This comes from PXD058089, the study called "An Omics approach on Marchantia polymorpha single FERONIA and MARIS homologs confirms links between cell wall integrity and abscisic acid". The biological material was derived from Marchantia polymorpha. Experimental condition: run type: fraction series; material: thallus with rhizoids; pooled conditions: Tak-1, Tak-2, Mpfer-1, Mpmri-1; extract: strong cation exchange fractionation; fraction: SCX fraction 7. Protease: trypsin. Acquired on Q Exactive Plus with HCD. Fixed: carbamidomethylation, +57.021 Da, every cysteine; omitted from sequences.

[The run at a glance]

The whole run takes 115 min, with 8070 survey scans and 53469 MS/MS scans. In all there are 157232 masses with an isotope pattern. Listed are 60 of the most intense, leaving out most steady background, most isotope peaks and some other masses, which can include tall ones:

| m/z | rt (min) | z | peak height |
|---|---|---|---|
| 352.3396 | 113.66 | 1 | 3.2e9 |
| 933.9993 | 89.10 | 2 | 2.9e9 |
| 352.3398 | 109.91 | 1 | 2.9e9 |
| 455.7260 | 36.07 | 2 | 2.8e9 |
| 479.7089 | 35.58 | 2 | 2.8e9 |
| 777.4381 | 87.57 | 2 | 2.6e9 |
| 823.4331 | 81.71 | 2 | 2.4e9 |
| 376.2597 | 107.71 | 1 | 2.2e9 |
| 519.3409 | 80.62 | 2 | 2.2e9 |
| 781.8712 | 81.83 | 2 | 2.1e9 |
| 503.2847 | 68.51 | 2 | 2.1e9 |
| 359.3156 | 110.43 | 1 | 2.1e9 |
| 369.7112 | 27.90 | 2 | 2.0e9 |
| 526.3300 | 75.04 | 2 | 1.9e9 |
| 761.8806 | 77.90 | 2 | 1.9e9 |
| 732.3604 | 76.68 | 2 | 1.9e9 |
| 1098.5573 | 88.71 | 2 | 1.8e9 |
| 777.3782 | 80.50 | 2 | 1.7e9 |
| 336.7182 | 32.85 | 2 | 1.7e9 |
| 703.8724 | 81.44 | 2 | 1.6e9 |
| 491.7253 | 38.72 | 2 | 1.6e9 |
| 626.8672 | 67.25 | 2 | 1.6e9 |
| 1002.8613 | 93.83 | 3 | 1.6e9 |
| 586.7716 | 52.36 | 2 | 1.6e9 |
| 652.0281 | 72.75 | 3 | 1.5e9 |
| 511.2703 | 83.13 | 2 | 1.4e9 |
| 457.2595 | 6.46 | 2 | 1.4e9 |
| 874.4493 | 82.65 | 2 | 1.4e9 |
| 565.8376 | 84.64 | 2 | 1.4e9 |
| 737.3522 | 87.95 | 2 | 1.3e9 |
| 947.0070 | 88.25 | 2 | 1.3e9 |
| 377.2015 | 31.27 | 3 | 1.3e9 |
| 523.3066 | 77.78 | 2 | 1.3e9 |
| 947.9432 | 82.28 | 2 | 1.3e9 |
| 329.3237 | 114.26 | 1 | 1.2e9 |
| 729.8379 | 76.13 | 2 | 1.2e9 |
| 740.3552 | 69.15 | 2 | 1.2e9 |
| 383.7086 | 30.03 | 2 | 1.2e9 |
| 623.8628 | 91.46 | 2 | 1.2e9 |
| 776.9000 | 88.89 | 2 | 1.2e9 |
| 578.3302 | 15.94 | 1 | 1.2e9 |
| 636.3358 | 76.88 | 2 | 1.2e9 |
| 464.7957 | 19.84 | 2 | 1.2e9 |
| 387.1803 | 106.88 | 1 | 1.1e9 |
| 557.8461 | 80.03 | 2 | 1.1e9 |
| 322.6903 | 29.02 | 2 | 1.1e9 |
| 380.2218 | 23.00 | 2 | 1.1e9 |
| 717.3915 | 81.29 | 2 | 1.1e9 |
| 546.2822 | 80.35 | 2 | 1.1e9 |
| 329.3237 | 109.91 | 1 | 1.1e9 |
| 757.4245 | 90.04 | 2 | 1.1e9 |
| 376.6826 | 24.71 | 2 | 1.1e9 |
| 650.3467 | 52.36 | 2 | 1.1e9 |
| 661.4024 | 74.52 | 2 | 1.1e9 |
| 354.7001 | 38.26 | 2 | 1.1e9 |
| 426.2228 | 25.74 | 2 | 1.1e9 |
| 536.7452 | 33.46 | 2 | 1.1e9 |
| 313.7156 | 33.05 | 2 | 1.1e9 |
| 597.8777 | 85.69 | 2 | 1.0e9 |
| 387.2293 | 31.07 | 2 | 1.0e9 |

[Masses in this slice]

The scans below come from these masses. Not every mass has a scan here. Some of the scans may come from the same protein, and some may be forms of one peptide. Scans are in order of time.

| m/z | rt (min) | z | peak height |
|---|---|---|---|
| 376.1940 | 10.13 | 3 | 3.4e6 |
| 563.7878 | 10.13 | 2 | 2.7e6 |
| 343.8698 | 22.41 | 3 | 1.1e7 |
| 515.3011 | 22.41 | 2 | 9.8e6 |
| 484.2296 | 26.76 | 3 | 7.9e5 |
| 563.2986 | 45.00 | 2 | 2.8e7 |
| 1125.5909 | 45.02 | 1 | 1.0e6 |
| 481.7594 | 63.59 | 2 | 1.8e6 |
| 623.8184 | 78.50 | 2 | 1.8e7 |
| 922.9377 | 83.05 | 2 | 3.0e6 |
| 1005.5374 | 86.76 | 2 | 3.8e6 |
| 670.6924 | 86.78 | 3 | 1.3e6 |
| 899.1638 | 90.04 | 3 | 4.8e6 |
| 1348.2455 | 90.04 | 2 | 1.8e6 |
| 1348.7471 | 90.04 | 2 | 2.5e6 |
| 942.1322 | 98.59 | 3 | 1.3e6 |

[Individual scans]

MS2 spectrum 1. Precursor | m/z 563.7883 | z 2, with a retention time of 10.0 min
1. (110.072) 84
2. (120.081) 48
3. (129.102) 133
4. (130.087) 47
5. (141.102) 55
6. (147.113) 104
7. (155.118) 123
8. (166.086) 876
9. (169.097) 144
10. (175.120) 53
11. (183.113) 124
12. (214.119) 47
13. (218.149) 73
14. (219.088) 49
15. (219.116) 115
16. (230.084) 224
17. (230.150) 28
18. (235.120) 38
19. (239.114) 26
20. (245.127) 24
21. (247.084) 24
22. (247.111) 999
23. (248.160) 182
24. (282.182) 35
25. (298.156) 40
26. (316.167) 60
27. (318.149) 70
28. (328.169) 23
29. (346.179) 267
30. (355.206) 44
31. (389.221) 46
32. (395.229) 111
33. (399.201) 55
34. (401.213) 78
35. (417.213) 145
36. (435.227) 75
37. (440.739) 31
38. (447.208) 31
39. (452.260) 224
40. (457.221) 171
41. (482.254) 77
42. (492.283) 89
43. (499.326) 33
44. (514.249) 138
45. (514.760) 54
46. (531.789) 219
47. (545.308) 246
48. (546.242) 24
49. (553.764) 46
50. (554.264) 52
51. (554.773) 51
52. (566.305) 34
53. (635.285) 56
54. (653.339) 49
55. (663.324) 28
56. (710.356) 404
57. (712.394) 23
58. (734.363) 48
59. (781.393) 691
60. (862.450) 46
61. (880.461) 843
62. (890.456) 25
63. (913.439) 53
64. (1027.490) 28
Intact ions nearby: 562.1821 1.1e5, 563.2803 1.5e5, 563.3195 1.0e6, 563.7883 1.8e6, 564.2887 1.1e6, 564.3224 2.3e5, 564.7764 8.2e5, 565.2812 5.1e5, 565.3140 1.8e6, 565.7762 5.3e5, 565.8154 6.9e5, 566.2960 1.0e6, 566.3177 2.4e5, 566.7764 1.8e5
Candidates, best first:
1) VM[Oxidation]VAGSNPHAK, probability 99%
From: Galactose oxidase-like Early set domain-containing protein (AXG93_4804s1150, A0A176VMA7)
Interpreted peaks: y1 = 147.113 | y2 = 218.149 | y3 = 355.206 | y4 = 452.260 | y5 = 566.305 | y6 = 653.339 | y7 = 710.356 | y8 = 781.393 | y9 = 880.461 | y9^2 = 440.739 | y10 = 1027.490 | y10^2 = 514.249 | b2 = 247.111 | b3 = 346.179 | b4 = 417.213 | y1-18 = 129.102 | y1-17 = 130.087 | y9-18 = 862.450 | y10-64^2 = 482.254 | b2-64 = 183.113 | b3-64 = 282.182 | b3-18 = 328.169 | b4-18 = 399.201 | a2 = 219.116 | a4 = 389.221 | prec-64^2 = 531.789 | internal-PH = 235.120 | internal-M[Oxidation]VA = 318.149 | imm H = 110.072

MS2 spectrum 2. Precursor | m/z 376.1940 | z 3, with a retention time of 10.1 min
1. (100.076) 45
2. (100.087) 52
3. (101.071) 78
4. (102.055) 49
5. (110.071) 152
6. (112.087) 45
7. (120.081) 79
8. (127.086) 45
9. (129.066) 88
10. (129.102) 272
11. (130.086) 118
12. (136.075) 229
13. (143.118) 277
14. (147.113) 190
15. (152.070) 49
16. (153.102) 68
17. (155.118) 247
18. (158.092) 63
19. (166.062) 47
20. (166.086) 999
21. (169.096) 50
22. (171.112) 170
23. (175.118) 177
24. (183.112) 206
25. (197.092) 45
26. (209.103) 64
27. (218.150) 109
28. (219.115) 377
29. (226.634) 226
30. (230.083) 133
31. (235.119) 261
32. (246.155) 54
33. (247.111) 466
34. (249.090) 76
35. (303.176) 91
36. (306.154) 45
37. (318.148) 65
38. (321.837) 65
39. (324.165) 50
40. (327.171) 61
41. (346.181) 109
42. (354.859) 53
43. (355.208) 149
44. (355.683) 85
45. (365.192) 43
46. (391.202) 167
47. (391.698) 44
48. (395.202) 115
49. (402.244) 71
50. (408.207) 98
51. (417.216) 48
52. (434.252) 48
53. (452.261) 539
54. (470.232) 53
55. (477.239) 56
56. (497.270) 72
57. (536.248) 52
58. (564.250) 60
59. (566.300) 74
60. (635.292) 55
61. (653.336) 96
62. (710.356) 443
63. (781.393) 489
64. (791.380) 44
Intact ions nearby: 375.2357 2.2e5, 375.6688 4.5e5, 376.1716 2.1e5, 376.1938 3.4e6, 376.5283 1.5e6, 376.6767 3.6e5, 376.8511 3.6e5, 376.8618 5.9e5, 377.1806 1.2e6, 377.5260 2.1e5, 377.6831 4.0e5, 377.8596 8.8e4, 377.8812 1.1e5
The same neutral mass as scan 1, at another charge and at about the same time. The peaks in common include scan 1's y1, y2, y3, y4, y5, y6, y7 and y8.
Candidates, best first:
1) VM[Oxidation]VAGSNPHAK, probability 99%
From: Galactose oxidase-like Early set domain-containing protein (AXG93_4804s1150, A0A176VMA7)
Interpreted peaks: y1 = 147.113 | y2 = 218.150 | y3 = 355.208 | y4 = 452.261 | y4^2 = 226.634 | y5 = 566.300 | y6 = 653.336 | y6^2 = 327.171 | y7 = 710.356 | y7^2 = 355.683 | y8 = 781.393 | y8^2 = 391.202 | b2 = 247.111 | b3 = 346.181 | b4 = 417.216 | y1-18 = 129.102 | y1-17 = 130.086 | y4-18 = 434.252 | b2-64 = 183.112 | b6-64 = 497.270 | a2 = 219.115 | prec-64^3 = 354.859 | internal-AG-28 = 101.071 | internal-AG = 129.066 | internal-VA-28 = 143.118 | internal-VA = 171.112 | internal-HA = 209.103 | internal-PH = 235.119 | internal-PHA = 306.154 | internal-M[Oxidation]VA = 318.148 | imm H = 110.071

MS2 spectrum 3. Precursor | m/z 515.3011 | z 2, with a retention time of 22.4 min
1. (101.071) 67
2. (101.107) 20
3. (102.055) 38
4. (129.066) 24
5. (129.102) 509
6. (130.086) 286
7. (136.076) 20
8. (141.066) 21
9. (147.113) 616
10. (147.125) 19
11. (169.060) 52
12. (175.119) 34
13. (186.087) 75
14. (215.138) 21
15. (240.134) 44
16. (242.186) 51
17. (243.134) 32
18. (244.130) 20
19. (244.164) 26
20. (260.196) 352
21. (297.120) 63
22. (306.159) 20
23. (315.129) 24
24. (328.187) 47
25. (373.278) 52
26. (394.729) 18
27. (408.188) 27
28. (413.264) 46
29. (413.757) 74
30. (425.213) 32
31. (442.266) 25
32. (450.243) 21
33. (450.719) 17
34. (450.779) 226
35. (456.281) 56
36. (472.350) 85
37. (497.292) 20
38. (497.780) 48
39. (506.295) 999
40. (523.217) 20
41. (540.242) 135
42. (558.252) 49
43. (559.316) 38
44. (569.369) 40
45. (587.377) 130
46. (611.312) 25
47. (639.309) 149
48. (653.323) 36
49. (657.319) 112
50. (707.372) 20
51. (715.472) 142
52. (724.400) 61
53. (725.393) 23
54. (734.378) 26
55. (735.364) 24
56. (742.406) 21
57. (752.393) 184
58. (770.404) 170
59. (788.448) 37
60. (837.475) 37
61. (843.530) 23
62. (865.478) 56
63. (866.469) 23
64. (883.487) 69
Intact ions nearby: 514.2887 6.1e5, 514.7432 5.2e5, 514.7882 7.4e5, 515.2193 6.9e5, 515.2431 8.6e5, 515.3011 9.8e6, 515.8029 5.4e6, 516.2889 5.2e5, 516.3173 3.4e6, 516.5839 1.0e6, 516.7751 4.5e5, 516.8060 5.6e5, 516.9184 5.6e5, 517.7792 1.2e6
Candidates, best first:
1) EGQKDVILK, probability 99%
From: Enoyl reductase (ER) domain-containing protein (Mp_1g20080, A0AAF6AS50)
Interpreted peaks: y1 = 147.113 | y2 = 260.196 | y3 = 373.278 | y4 = 472.350 | y5 = 587.377 | y6 = 715.472 | y7 = 843.530 | y8^2 = 450.779 | b3 = 315.129 | b5 = 558.252 | b6 = 657.319 | b7 = 770.404 | b8 = 883.487 | y1-18 = 129.102 | y1-17 = 130.086 | y2-18 = 242.186 | y5-18 = 569.369 | y7-18^2 = 413.264 | y7-17^2 = 413.757 | y8-17^2 = 442.266 | b2-18 = 169.060 | b3-18 = 297.120 | b4-18 = 425.213 | b5-18 = 540.242 | b6-18 = 639.309 | b7-18 = 752.393 | b8-18 = 865.478 | a1 = 102.055 | a7 = 742.406 | prec-18^2 = 506.295 | internal-GQ = 186.087 | internal-KD = 244.130 | internal-DVI = 328.187 | internal-KDVI = 456.281 | imm Q = 101.071 | imm K = 101.107

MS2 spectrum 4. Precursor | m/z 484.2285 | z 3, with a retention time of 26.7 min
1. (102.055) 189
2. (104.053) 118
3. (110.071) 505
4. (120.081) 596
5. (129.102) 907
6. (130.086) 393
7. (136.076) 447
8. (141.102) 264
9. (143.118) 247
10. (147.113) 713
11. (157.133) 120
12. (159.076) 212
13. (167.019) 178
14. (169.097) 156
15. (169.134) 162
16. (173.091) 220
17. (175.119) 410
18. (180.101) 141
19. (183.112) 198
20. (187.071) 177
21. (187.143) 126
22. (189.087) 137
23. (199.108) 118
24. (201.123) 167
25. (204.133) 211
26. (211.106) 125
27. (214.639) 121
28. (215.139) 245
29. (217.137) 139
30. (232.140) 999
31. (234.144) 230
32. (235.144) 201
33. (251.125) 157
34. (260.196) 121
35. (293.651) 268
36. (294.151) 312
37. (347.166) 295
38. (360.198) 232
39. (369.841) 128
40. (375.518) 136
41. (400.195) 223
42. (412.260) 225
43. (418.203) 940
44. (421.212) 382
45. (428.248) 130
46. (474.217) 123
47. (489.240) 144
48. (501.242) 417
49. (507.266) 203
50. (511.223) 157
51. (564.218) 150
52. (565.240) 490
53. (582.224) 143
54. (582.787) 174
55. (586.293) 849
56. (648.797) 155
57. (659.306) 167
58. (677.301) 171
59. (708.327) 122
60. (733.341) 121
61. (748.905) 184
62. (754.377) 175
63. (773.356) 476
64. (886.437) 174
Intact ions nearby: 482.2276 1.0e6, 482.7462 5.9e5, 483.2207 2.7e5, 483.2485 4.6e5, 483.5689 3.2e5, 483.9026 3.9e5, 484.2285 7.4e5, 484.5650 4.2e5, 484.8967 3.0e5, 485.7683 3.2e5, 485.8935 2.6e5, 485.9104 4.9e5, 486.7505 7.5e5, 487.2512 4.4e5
Candidates, best first:
1) VYHSTANLM[Oxidation]ADGR, probability 99%
From: Galactose oxidase-like Early set domain-containing protein (AXG93_4804s1150, A0A176VMA7)
Interpreted peaks: y1 = 175.119 | y2 = 232.140 | y3 = 347.166 | y4 = 418.203 | y5 = 565.240 | b3 = 400.195 | b6 = 659.306 | b7 = 773.356 | b8 = 886.437 | y5-64 = 501.242 | y9-17^2 = 474.217 | a2 = 235.144 | imm M = 104.053 | imm H = 110.071 | imm Y = 136.076

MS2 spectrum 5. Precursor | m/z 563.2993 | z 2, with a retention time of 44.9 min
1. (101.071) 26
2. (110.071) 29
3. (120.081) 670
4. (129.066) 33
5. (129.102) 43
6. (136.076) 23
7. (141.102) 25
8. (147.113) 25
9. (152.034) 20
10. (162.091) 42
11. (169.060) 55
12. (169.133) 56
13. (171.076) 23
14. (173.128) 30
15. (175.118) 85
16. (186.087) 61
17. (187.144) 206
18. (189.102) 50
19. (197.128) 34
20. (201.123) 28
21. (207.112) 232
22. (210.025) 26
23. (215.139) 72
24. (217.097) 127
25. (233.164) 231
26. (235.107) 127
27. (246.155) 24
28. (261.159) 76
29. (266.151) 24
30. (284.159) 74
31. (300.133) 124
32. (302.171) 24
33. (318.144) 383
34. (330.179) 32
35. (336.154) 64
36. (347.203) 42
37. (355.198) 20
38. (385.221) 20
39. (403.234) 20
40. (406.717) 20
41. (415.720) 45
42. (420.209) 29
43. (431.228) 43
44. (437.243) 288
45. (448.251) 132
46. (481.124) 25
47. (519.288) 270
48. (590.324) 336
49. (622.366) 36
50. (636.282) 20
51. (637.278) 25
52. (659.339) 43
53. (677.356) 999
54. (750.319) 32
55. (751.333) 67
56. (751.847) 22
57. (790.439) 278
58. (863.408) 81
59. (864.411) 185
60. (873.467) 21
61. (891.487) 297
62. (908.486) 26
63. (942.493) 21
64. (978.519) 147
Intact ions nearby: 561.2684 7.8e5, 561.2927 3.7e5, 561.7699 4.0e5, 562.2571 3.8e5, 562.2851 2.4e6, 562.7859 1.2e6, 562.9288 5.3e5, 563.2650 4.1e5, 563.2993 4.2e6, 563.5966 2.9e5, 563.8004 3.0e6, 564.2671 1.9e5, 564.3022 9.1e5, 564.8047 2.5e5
Candidates, best first:
1) FSTLSAATTAR, probability 99%
From: Galactose oxidase-like Early set domain-containing protein (AXG93_4804s1150, A0A176VMA7)
Interpreted peaks: y1 = 175.118 | y2 = 246.155 | y3 = 347.203 | y4 = 448.251 | y5 = 519.288 | y6 = 590.324 | y7 = 677.356 | y8 = 790.439 | y9 = 891.487 | y10 = 978.519 | b2 = 235.107 | b3 = 336.154 | y3-17 = 330.179 | y7-18 = 659.339 | y9-18^2 = 437.243 | b2-18 = 217.097 | b3-18 = 318.144 | b4-18 = 431.228 | a2 = 207.112 | internal-LS-28 = 173.128 | internal-TL-28 = 187.144 | internal-TL-18 = 197.128 | internal-LS = 201.123 | internal-TL = 215.139 | internal-STL-18 = 284.159 | internal-STL = 302.171 | imm F = 120.081

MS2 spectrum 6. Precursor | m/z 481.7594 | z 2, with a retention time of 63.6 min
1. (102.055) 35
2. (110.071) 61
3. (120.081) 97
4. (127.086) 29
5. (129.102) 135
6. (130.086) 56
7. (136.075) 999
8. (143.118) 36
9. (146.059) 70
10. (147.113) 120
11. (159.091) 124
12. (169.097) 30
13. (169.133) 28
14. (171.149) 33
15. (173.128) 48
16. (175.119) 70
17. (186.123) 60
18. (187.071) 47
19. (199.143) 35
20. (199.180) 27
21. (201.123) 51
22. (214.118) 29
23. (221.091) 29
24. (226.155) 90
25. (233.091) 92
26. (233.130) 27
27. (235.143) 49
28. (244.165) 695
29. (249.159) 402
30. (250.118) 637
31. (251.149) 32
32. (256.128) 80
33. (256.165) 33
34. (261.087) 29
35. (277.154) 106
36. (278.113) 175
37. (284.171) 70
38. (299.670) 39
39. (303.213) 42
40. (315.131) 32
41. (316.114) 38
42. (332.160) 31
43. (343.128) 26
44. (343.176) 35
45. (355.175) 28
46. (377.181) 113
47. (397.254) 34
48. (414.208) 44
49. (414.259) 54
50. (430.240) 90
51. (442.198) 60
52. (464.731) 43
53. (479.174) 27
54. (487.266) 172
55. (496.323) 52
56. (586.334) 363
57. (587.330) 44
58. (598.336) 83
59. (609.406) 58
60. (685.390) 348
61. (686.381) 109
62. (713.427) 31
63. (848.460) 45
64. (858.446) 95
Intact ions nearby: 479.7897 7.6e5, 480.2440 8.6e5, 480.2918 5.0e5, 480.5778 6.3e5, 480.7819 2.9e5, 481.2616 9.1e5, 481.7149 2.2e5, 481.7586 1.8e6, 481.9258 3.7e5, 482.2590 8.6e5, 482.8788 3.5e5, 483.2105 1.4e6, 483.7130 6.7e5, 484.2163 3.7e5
Candidates, best first:
1) NYVVGWPK, probability 99%
From: Enoyl reductase (ER) domain-containing protein (Mp_1g20080, A0AAF6AS50)
Interpreted peaks: y1 = 147.113 | y2 = 244.165 | y3 = 430.240 | y4 = 487.266 | y5 = 586.334 | y7 = 848.460 | b2 = 278.113 | b3 = 377.181 | y1-18 = 129.102 | y1-17 = 130.086 | y2-18 = 226.155 | b2-17 = 261.087 | a2 = 250.118 | internal-VV-28 = 171.149 | internal-VV = 199.143 | internal-VVG = 256.165 | internal-VGW = 343.176 | imm Y = 136.075 | imm W = 159.091

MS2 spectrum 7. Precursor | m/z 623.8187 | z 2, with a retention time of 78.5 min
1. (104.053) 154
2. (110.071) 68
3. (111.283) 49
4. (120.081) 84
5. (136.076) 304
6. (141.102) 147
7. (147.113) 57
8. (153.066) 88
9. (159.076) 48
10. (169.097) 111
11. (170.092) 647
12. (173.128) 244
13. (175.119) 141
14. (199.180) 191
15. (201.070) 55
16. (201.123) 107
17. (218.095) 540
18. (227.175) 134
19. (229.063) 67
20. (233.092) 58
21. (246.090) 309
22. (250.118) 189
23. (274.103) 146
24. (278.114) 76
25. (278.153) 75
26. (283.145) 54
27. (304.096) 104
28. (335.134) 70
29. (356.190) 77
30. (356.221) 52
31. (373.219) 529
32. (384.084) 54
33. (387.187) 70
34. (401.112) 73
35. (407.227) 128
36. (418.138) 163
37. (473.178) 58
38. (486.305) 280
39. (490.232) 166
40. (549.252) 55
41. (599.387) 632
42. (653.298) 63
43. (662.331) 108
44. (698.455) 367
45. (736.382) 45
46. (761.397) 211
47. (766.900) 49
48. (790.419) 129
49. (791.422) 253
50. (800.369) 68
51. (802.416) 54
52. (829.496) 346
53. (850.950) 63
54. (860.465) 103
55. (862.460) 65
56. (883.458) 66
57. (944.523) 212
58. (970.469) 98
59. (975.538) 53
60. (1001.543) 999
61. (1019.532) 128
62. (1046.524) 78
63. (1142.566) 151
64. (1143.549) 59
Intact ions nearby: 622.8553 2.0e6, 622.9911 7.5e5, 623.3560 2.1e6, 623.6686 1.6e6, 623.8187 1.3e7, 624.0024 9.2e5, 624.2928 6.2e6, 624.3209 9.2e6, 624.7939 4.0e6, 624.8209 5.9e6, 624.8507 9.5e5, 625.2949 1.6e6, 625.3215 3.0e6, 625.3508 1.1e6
Candidates, best first:
1) NMGDMVLLPTR, probability 99%
From: Galactose oxidase-like Early set domain-containing protein (AXG93_4804s1150, A0A176VMA7)
Interpreted peaks: y1 = 175.119 | y3 = 373.219 | y4 = 486.305 | y5 = 599.387 | y6 = 698.455 | y7 = 829.496 | y8 = 944.523 | y9 = 1001.543 | b2 = 246.090 | b4 = 418.138 | y3-17 = 356.190 | b2-17 = 229.063 | b4-17 = 401.112 | a2 = 218.095 | internal-LL-28 = 199.180 | internal-LL = 227.175 | internal-MGD = 304.096 | imm M = 104.053
Another precursor seems to contribute: NYGLFYPDMK, charge 2, m/z 624.29; its peaks: y1 = 147.113 | b2 = 278.114 | y2 = 278.153 | b3 = 335.134 | y4 = 490.232 | y5 = 653.298 | y6 = 800.369 | y8 = 970.469

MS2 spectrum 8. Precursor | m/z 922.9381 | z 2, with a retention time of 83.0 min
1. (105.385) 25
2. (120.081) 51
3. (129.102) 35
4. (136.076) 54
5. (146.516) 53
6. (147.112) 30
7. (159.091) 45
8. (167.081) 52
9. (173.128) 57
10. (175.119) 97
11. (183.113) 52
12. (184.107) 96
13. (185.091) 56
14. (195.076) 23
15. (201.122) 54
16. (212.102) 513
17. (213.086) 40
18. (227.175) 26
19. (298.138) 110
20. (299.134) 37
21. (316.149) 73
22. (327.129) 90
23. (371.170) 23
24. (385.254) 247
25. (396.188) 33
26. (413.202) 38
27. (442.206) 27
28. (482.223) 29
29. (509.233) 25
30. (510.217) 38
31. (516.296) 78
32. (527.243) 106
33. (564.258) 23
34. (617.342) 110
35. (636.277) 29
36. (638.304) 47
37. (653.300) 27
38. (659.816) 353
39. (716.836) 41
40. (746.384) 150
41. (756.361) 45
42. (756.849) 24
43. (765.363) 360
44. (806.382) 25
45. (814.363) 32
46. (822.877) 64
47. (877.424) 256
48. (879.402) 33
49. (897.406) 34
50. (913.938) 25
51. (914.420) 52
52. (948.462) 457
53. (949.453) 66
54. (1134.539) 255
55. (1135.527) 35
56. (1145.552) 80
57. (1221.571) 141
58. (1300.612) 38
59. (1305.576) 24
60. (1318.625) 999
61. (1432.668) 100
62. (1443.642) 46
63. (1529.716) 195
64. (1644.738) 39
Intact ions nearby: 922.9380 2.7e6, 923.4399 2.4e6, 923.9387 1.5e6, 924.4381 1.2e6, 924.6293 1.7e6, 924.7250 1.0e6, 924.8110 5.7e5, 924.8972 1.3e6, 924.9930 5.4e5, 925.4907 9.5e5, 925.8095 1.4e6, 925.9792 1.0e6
Candidates, best first:
1) VTDPNPSWAMETMPLR, probability 99%
From: Galactose oxidase-like Early set domain-containing protein (AXG93_4804s1150, A0A176VMA7)
Interpreted peaks: y1 = 175.119 | y3 = 385.254 | y4 = 516.296 | y5 = 617.342 | y6 = 746.384 | y7 = 877.424 | y8 = 948.462 | y9 = 1134.539 | y10 = 1221.571 | y11 = 1318.625 | y11^2 = 659.816 | y12 = 1432.668 | y12^2 = 716.836 | y13 = 1529.716 | y13^2 = 765.363 | y14 = 1644.738 | y14^2 = 822.877 | b2 = 201.122 | b3 = 316.149 | b4 = 413.202 | b5 = 527.243 | b8 = 897.406 | y11-18 = 1300.612 | y13-18^2 = 756.361 | y13-17^2 = 756.849 | y14-17^2 = 814.363 | b2-18 = 183.113 | b3-18 = 298.138 | b5-18 = 509.233 | b5-17 = 510.217 | b8-18 = 879.402 | a2 = 173.128 | prec-17^2 = 914.420 | internal-PS-18 = 167.081 | internal-PN-28 = 184.107 | internal-PS = 185.091 | internal-PN = 212.102 | internal-DP = 213.086 | internal-NPS = 299.134 | internal-DPN = 327.129 | internal-PSW = 371.170 | internal-PNPS = 396.188 | internal-PSWA = 442.206 | internal-PNPSWA = 653.300 | imm W = 159.091

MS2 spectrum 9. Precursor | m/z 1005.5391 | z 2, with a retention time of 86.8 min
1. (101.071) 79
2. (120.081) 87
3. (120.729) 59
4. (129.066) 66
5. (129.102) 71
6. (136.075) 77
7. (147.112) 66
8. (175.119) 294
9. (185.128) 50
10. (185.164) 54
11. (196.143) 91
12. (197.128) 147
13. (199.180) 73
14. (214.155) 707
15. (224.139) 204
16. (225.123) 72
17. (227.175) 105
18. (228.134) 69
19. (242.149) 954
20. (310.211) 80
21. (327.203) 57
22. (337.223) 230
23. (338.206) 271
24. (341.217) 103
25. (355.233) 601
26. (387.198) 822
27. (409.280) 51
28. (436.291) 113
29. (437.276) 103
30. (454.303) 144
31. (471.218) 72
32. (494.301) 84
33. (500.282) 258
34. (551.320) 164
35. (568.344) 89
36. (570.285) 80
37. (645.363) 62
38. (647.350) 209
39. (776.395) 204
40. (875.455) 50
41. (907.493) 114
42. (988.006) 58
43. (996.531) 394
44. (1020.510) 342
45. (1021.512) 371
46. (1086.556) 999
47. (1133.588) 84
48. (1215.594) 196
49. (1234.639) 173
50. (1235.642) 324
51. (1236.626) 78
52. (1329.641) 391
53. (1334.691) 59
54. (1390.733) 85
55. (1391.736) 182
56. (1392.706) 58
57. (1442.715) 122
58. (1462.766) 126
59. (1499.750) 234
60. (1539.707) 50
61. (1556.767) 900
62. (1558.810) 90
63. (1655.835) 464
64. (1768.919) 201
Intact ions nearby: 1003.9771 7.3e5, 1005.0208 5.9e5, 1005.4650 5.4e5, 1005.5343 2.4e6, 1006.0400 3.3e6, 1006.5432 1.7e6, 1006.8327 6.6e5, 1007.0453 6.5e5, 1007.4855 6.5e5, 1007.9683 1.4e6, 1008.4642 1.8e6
Candidates, best first:
1) QIIVGGLNEPNVEFLPDR, probability 99%
From: Galactose oxidase-like Early set domain-containing protein (AXG93_4804s1150, A0A176VMA7)
Interpreted peaks: y1 = 175.119 | y3 = 387.198 | y4 = 500.282 | y5 = 647.350 | y6 = 776.395 | y7 = 875.455 | y9 = 1086.556 | y10 = 1215.594 | y11 = 1329.641 | y12 = 1442.715 | y13 = 1499.750 | y14 = 1556.767 | y15 = 1655.835 | y16 = 1768.919 | b2 = 242.149 | b3 = 355.233 | b4 = 454.303 | b6 = 568.344 | b2-18 = 224.139 | b2-17 = 225.123 | b3-18 = 337.223 | b3-17 = 338.206 | b4-18 = 436.291 | b4-17 = 437.276 | b5-17 = 494.301 | b6-17 = 551.320 | b9-17 = 907.493 | a1 = 101.071 | a2 = 214.155 | prec-18^2 = 996.531 | internal-II-28 = 199.180 | internal-II = 227.175 | internal-LN = 228.134 | internal-IVGG = 327.203 | imm F = 120.081

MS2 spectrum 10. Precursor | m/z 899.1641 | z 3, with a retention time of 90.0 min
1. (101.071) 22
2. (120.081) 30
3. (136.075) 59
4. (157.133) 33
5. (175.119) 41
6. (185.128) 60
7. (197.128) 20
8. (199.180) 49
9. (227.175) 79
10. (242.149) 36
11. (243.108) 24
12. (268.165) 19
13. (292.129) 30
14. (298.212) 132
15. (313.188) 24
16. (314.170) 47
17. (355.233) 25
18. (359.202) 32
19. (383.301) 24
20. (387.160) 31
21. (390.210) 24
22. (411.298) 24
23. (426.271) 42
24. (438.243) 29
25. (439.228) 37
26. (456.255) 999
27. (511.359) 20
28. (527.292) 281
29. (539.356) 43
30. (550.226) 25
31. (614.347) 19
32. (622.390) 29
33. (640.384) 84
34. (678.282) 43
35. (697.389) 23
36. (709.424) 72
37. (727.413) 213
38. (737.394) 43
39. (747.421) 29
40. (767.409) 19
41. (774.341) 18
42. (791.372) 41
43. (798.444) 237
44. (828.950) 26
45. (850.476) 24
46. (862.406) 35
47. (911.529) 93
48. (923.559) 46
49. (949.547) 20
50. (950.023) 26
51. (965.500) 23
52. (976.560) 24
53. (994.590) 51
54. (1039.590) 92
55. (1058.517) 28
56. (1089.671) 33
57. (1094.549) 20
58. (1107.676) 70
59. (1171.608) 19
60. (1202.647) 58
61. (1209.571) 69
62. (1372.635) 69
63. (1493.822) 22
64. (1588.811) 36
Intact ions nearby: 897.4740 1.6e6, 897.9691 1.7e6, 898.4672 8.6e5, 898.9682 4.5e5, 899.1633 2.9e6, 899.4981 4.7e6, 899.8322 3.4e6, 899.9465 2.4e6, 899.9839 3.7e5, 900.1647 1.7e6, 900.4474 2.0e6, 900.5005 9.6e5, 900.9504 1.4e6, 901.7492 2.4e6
Candidates, best first:
1) LLALGATSPVAIGSNQYQIASLAPPSR, probability 99%
From: Galactose oxidase-like Early set domain-containing protein (AXG93_4804s1150, A0A176VMA7)
Interpreted peaks: y1 = 175.119 | y3 = 359.202 | y4 = 456.255 | y5 = 527.292 | y6 = 640.384 | y7 = 727.413 | y8 = 798.444 | y9 = 911.529 | y10 = 1039.590 | y11 = 1202.647 | y15 = 1588.811 | b2 = 227.175 | b3 = 298.212 | b4 = 411.298 | b6 = 539.356 | b10 = 923.559 | b11 = 994.590 | b12 = 1107.676 | b16 = 1493.822 | y4-18 = 438.243 | y4-17 = 439.228 | b7-18 = 622.390 | b8-18 = 709.424 | b12-18 = 1089.671 | a2 = 199.180 | a4 = 383.301 | a6 = 511.359 | internal-PV = 197.128 | internal-QI = 242.149 | internal-NQ = 243.108 | internal-PVA = 268.165 | internal-QY = 292.129 | internal-QIA = 313.188 | internal-LALG = 355.233 | internal-GSNQ = 387.160 | imm Q = 101.071 | imm Y = 136.075
Another precursor seems to contribute: ALELYDEDISFLTNR, charge 2, m/z 899.95; its peaks: b2 = 185.128 | b3 = 314.170 | y3 = 390.210 | y6 = 737.394 | y7 = 850.476 | y8 = 965.500 | y9 = 1094.549 | y10 = 1209.571 | y11 = 1372.635

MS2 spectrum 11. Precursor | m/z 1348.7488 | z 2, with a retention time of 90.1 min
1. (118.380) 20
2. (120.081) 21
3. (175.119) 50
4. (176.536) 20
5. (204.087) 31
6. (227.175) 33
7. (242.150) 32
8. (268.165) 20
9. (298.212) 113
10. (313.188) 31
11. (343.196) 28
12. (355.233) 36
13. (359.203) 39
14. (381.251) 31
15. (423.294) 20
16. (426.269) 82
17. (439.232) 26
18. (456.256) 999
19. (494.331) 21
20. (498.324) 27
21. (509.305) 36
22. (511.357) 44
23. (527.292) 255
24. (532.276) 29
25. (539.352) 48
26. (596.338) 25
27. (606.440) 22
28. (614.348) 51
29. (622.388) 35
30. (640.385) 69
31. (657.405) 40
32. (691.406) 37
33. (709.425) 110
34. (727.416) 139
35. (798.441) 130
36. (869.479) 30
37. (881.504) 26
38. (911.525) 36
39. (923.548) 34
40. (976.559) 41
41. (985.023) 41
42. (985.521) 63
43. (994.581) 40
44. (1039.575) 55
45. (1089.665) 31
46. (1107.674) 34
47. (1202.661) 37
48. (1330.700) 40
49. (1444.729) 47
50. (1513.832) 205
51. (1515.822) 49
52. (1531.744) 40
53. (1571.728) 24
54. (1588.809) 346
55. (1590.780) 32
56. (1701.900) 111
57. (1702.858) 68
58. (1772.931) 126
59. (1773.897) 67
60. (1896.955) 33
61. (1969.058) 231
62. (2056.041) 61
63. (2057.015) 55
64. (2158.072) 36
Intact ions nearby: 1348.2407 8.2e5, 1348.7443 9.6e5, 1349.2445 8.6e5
Candidates, best first:
1) LLALGATSPVAIGSNQYQIASLAPPSR at M+1, probability 99%
From: Galactose oxidase-like Early set domain-containing protein (AXG93_4804s1150, A0A176VMA7)
Interpreted peaks: y1 = 175.119 | y3 = 359.203 | y4 = 456.256 | y5 = 527.292 | y6 = 640.385 | y7 = 727.416 | y8 = 798.441 | y9 = 911.525 | y10 = 1039.575 | y11 = 1202.661 | y12 = 1330.700 | y13 = 1444.729 | y15 = 1588.809 | y16 = 1701.900 | y17 = 1772.931 | y19^2 = 985.023 | b2 = 227.175 | b3 = 298.212 | b6 = 539.352 | b10 = 923.548 | b11 = 994.581 | b12 = 1107.674 | b20 = 1969.058 | y4-17 = 439.232 | b7-18 = 622.388 | b8-18 = 709.425 | b12-18 = 1089.665 | a6 = 511.357 | internal-QI = 242.150 | internal-PVA = 268.165 | internal-QIA = 313.188 | internal-LGAT = 343.196 | internal-LALG = 355.233 | internal-PVAI = 381.251 | y19^2 isotope = 985.521

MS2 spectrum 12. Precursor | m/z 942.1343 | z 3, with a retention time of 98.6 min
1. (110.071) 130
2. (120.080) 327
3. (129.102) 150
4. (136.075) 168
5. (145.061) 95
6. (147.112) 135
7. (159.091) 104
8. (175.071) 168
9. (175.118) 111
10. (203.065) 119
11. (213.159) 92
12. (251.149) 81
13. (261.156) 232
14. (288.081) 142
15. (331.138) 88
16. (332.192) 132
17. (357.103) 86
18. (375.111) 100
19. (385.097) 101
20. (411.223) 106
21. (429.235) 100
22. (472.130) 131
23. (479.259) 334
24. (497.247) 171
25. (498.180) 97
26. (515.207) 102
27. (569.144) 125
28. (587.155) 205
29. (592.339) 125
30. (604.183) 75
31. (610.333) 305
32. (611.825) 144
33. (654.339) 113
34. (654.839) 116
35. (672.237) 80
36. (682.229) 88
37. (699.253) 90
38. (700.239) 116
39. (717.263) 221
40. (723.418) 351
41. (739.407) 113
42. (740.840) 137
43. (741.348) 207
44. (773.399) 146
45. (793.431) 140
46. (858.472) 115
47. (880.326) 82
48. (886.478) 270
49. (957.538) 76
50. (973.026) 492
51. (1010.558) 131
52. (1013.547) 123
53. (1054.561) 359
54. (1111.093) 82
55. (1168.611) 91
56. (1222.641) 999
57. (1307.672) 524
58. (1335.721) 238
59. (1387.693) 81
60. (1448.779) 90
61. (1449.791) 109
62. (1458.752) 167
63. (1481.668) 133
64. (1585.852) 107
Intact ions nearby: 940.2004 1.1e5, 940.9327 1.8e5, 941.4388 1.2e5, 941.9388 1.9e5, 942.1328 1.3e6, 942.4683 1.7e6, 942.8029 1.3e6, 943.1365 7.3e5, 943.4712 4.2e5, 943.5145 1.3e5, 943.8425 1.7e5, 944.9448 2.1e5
Candidates, best first:
1) DSN[Deamidated]GDNLYPYVHLLPDGTLFIFANK, probability 95%
From: Galactose oxidase-like Early set domain-containing protein (AXG93_4804s1150, A0A176VMA7)
Interpreted peaks: y1 = 147.112 | y2 = 261.156 | y3 = 332.192 | y4 = 479.259 | y5 = 592.339 | y6 = 739.407 | y9 = 1010.558 | y11 = 1222.641 | y11^2 = 611.825 | y12 = 1335.721 | y14 = 1585.852 | y14^2 = 793.431 | y17^2 = 973.026 | y18^2 = 1054.561 | y19^2 = 1111.093 | b2 = 203.065 | b4 = 375.111 | b6 = 604.183 | b7 = 717.263 | b8 = 880.326 | y1-18 = 129.102 | b4-18 = 357.103 | b5-18 = 472.130 | b6-17 = 587.155 | b7-18 = 699.253 | b7-17 = 700.239 | a2 = 175.071 | internal-HL = 251.149 | internal-N[Deamidated]GD = 288.081 | internal-PYVH = 497.247 | internal-PYVHL = 610.333 | internal-PYVHLL = 723.418 | imm H = 110.071 | imm F = 120.080 | imm Y = 136.075

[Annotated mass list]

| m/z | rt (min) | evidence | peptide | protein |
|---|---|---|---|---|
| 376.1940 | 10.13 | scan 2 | VM[Oxidation]VAGSNPHAK | Galactose oxidase-like Early set domain-containing protein (A0A176VMA7) |
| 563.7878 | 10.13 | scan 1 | VM[Oxidation]VAGSNPHAK | Galactose oxidase-like Early set domain-containing protein (A0A176VMA7) |
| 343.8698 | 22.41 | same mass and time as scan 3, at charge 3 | EGQKDVILK | Enoyl reductase (ER) domain-containing protein (A0AAF6AS50) |
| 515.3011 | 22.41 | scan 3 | EGQKDVILK | Enoyl reductase (ER) domain-containing protein (A0AAF6AS50) |
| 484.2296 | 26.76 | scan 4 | VYHSTANLM[Oxidation]ADGR | Galactose oxidase-like Early set domain-containing protein (A0A176VMA7) |
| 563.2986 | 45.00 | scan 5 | FSTLSAATTAR | Galactose oxidase-like Early set domain-containing protein (A0A176VMA7) |
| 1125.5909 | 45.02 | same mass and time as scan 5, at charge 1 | FSTLSAATTAR | Galactose oxidase-like Early set domain-containing protein (A0A176VMA7) |
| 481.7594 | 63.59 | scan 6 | NYVVGWPK | Enoyl reductase (ER) domain-containing protein (A0AAF6AS50) |
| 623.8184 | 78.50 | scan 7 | NMGDMVLLPTR | Galactose oxidase-like Early set domain-containing protein (A0A176VMA7) |
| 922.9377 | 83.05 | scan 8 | VTDPNPSWAMETMPLR | Galactose oxidase-like Early set domain-containing protein (A0A176VMA7) |
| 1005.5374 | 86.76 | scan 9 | QIIVGGLNEPNVEFLPDR | Galactose oxidase-like Early set domain-containing protein (A0A176VMA7) |
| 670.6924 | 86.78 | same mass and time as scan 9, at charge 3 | QIIVGGLNEPNVEFLPDR | Galactose oxidase-like Early set domain-containing protein (A0A176VMA7) |
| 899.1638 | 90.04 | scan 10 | LLALGATSPVAIGSNQYQIASLAPPSR | Galactose oxidase-like Early set domain-containing protein (A0A176VMA7) |
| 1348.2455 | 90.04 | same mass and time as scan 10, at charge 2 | LLALGATSPVAIGSNQYQIASLAPPSR | Galactose oxidase-like Early set domain-containing protein (A0A176VMA7) |
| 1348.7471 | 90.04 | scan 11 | LLALGATSPVAIGSNQYQIASLAPPSR at M+1 | Galactose oxidase-like Early set domain-containing protein (A0A176VMA7) |
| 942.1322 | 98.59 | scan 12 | DSN[Deamidated]GDNLYPYVHLLPDGTLFIFANK | Galactose oxidase-like Early set domain-containing protein (A0A176VMA7) |

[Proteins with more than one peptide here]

- Scans 1, 2, 4, 5, 7, 8, 9, 10, 11 and 12: 8 peptides of Galactose oxidase-like Early set domain-containing protein (AXG93_4804s1150, A0A176VMA7). These scans cover residues 190-207, 222-246, 323-338, 340-350, 388-422 and 508-534 of its 562 residues.
- Scans 3 and 6: 2 peptides of Enoyl reductase (ER) domain-containing protein (Mp_1g20080, A0AAF6AS50). These scans cover residues 75-82 and 99-107 of its 401 residues.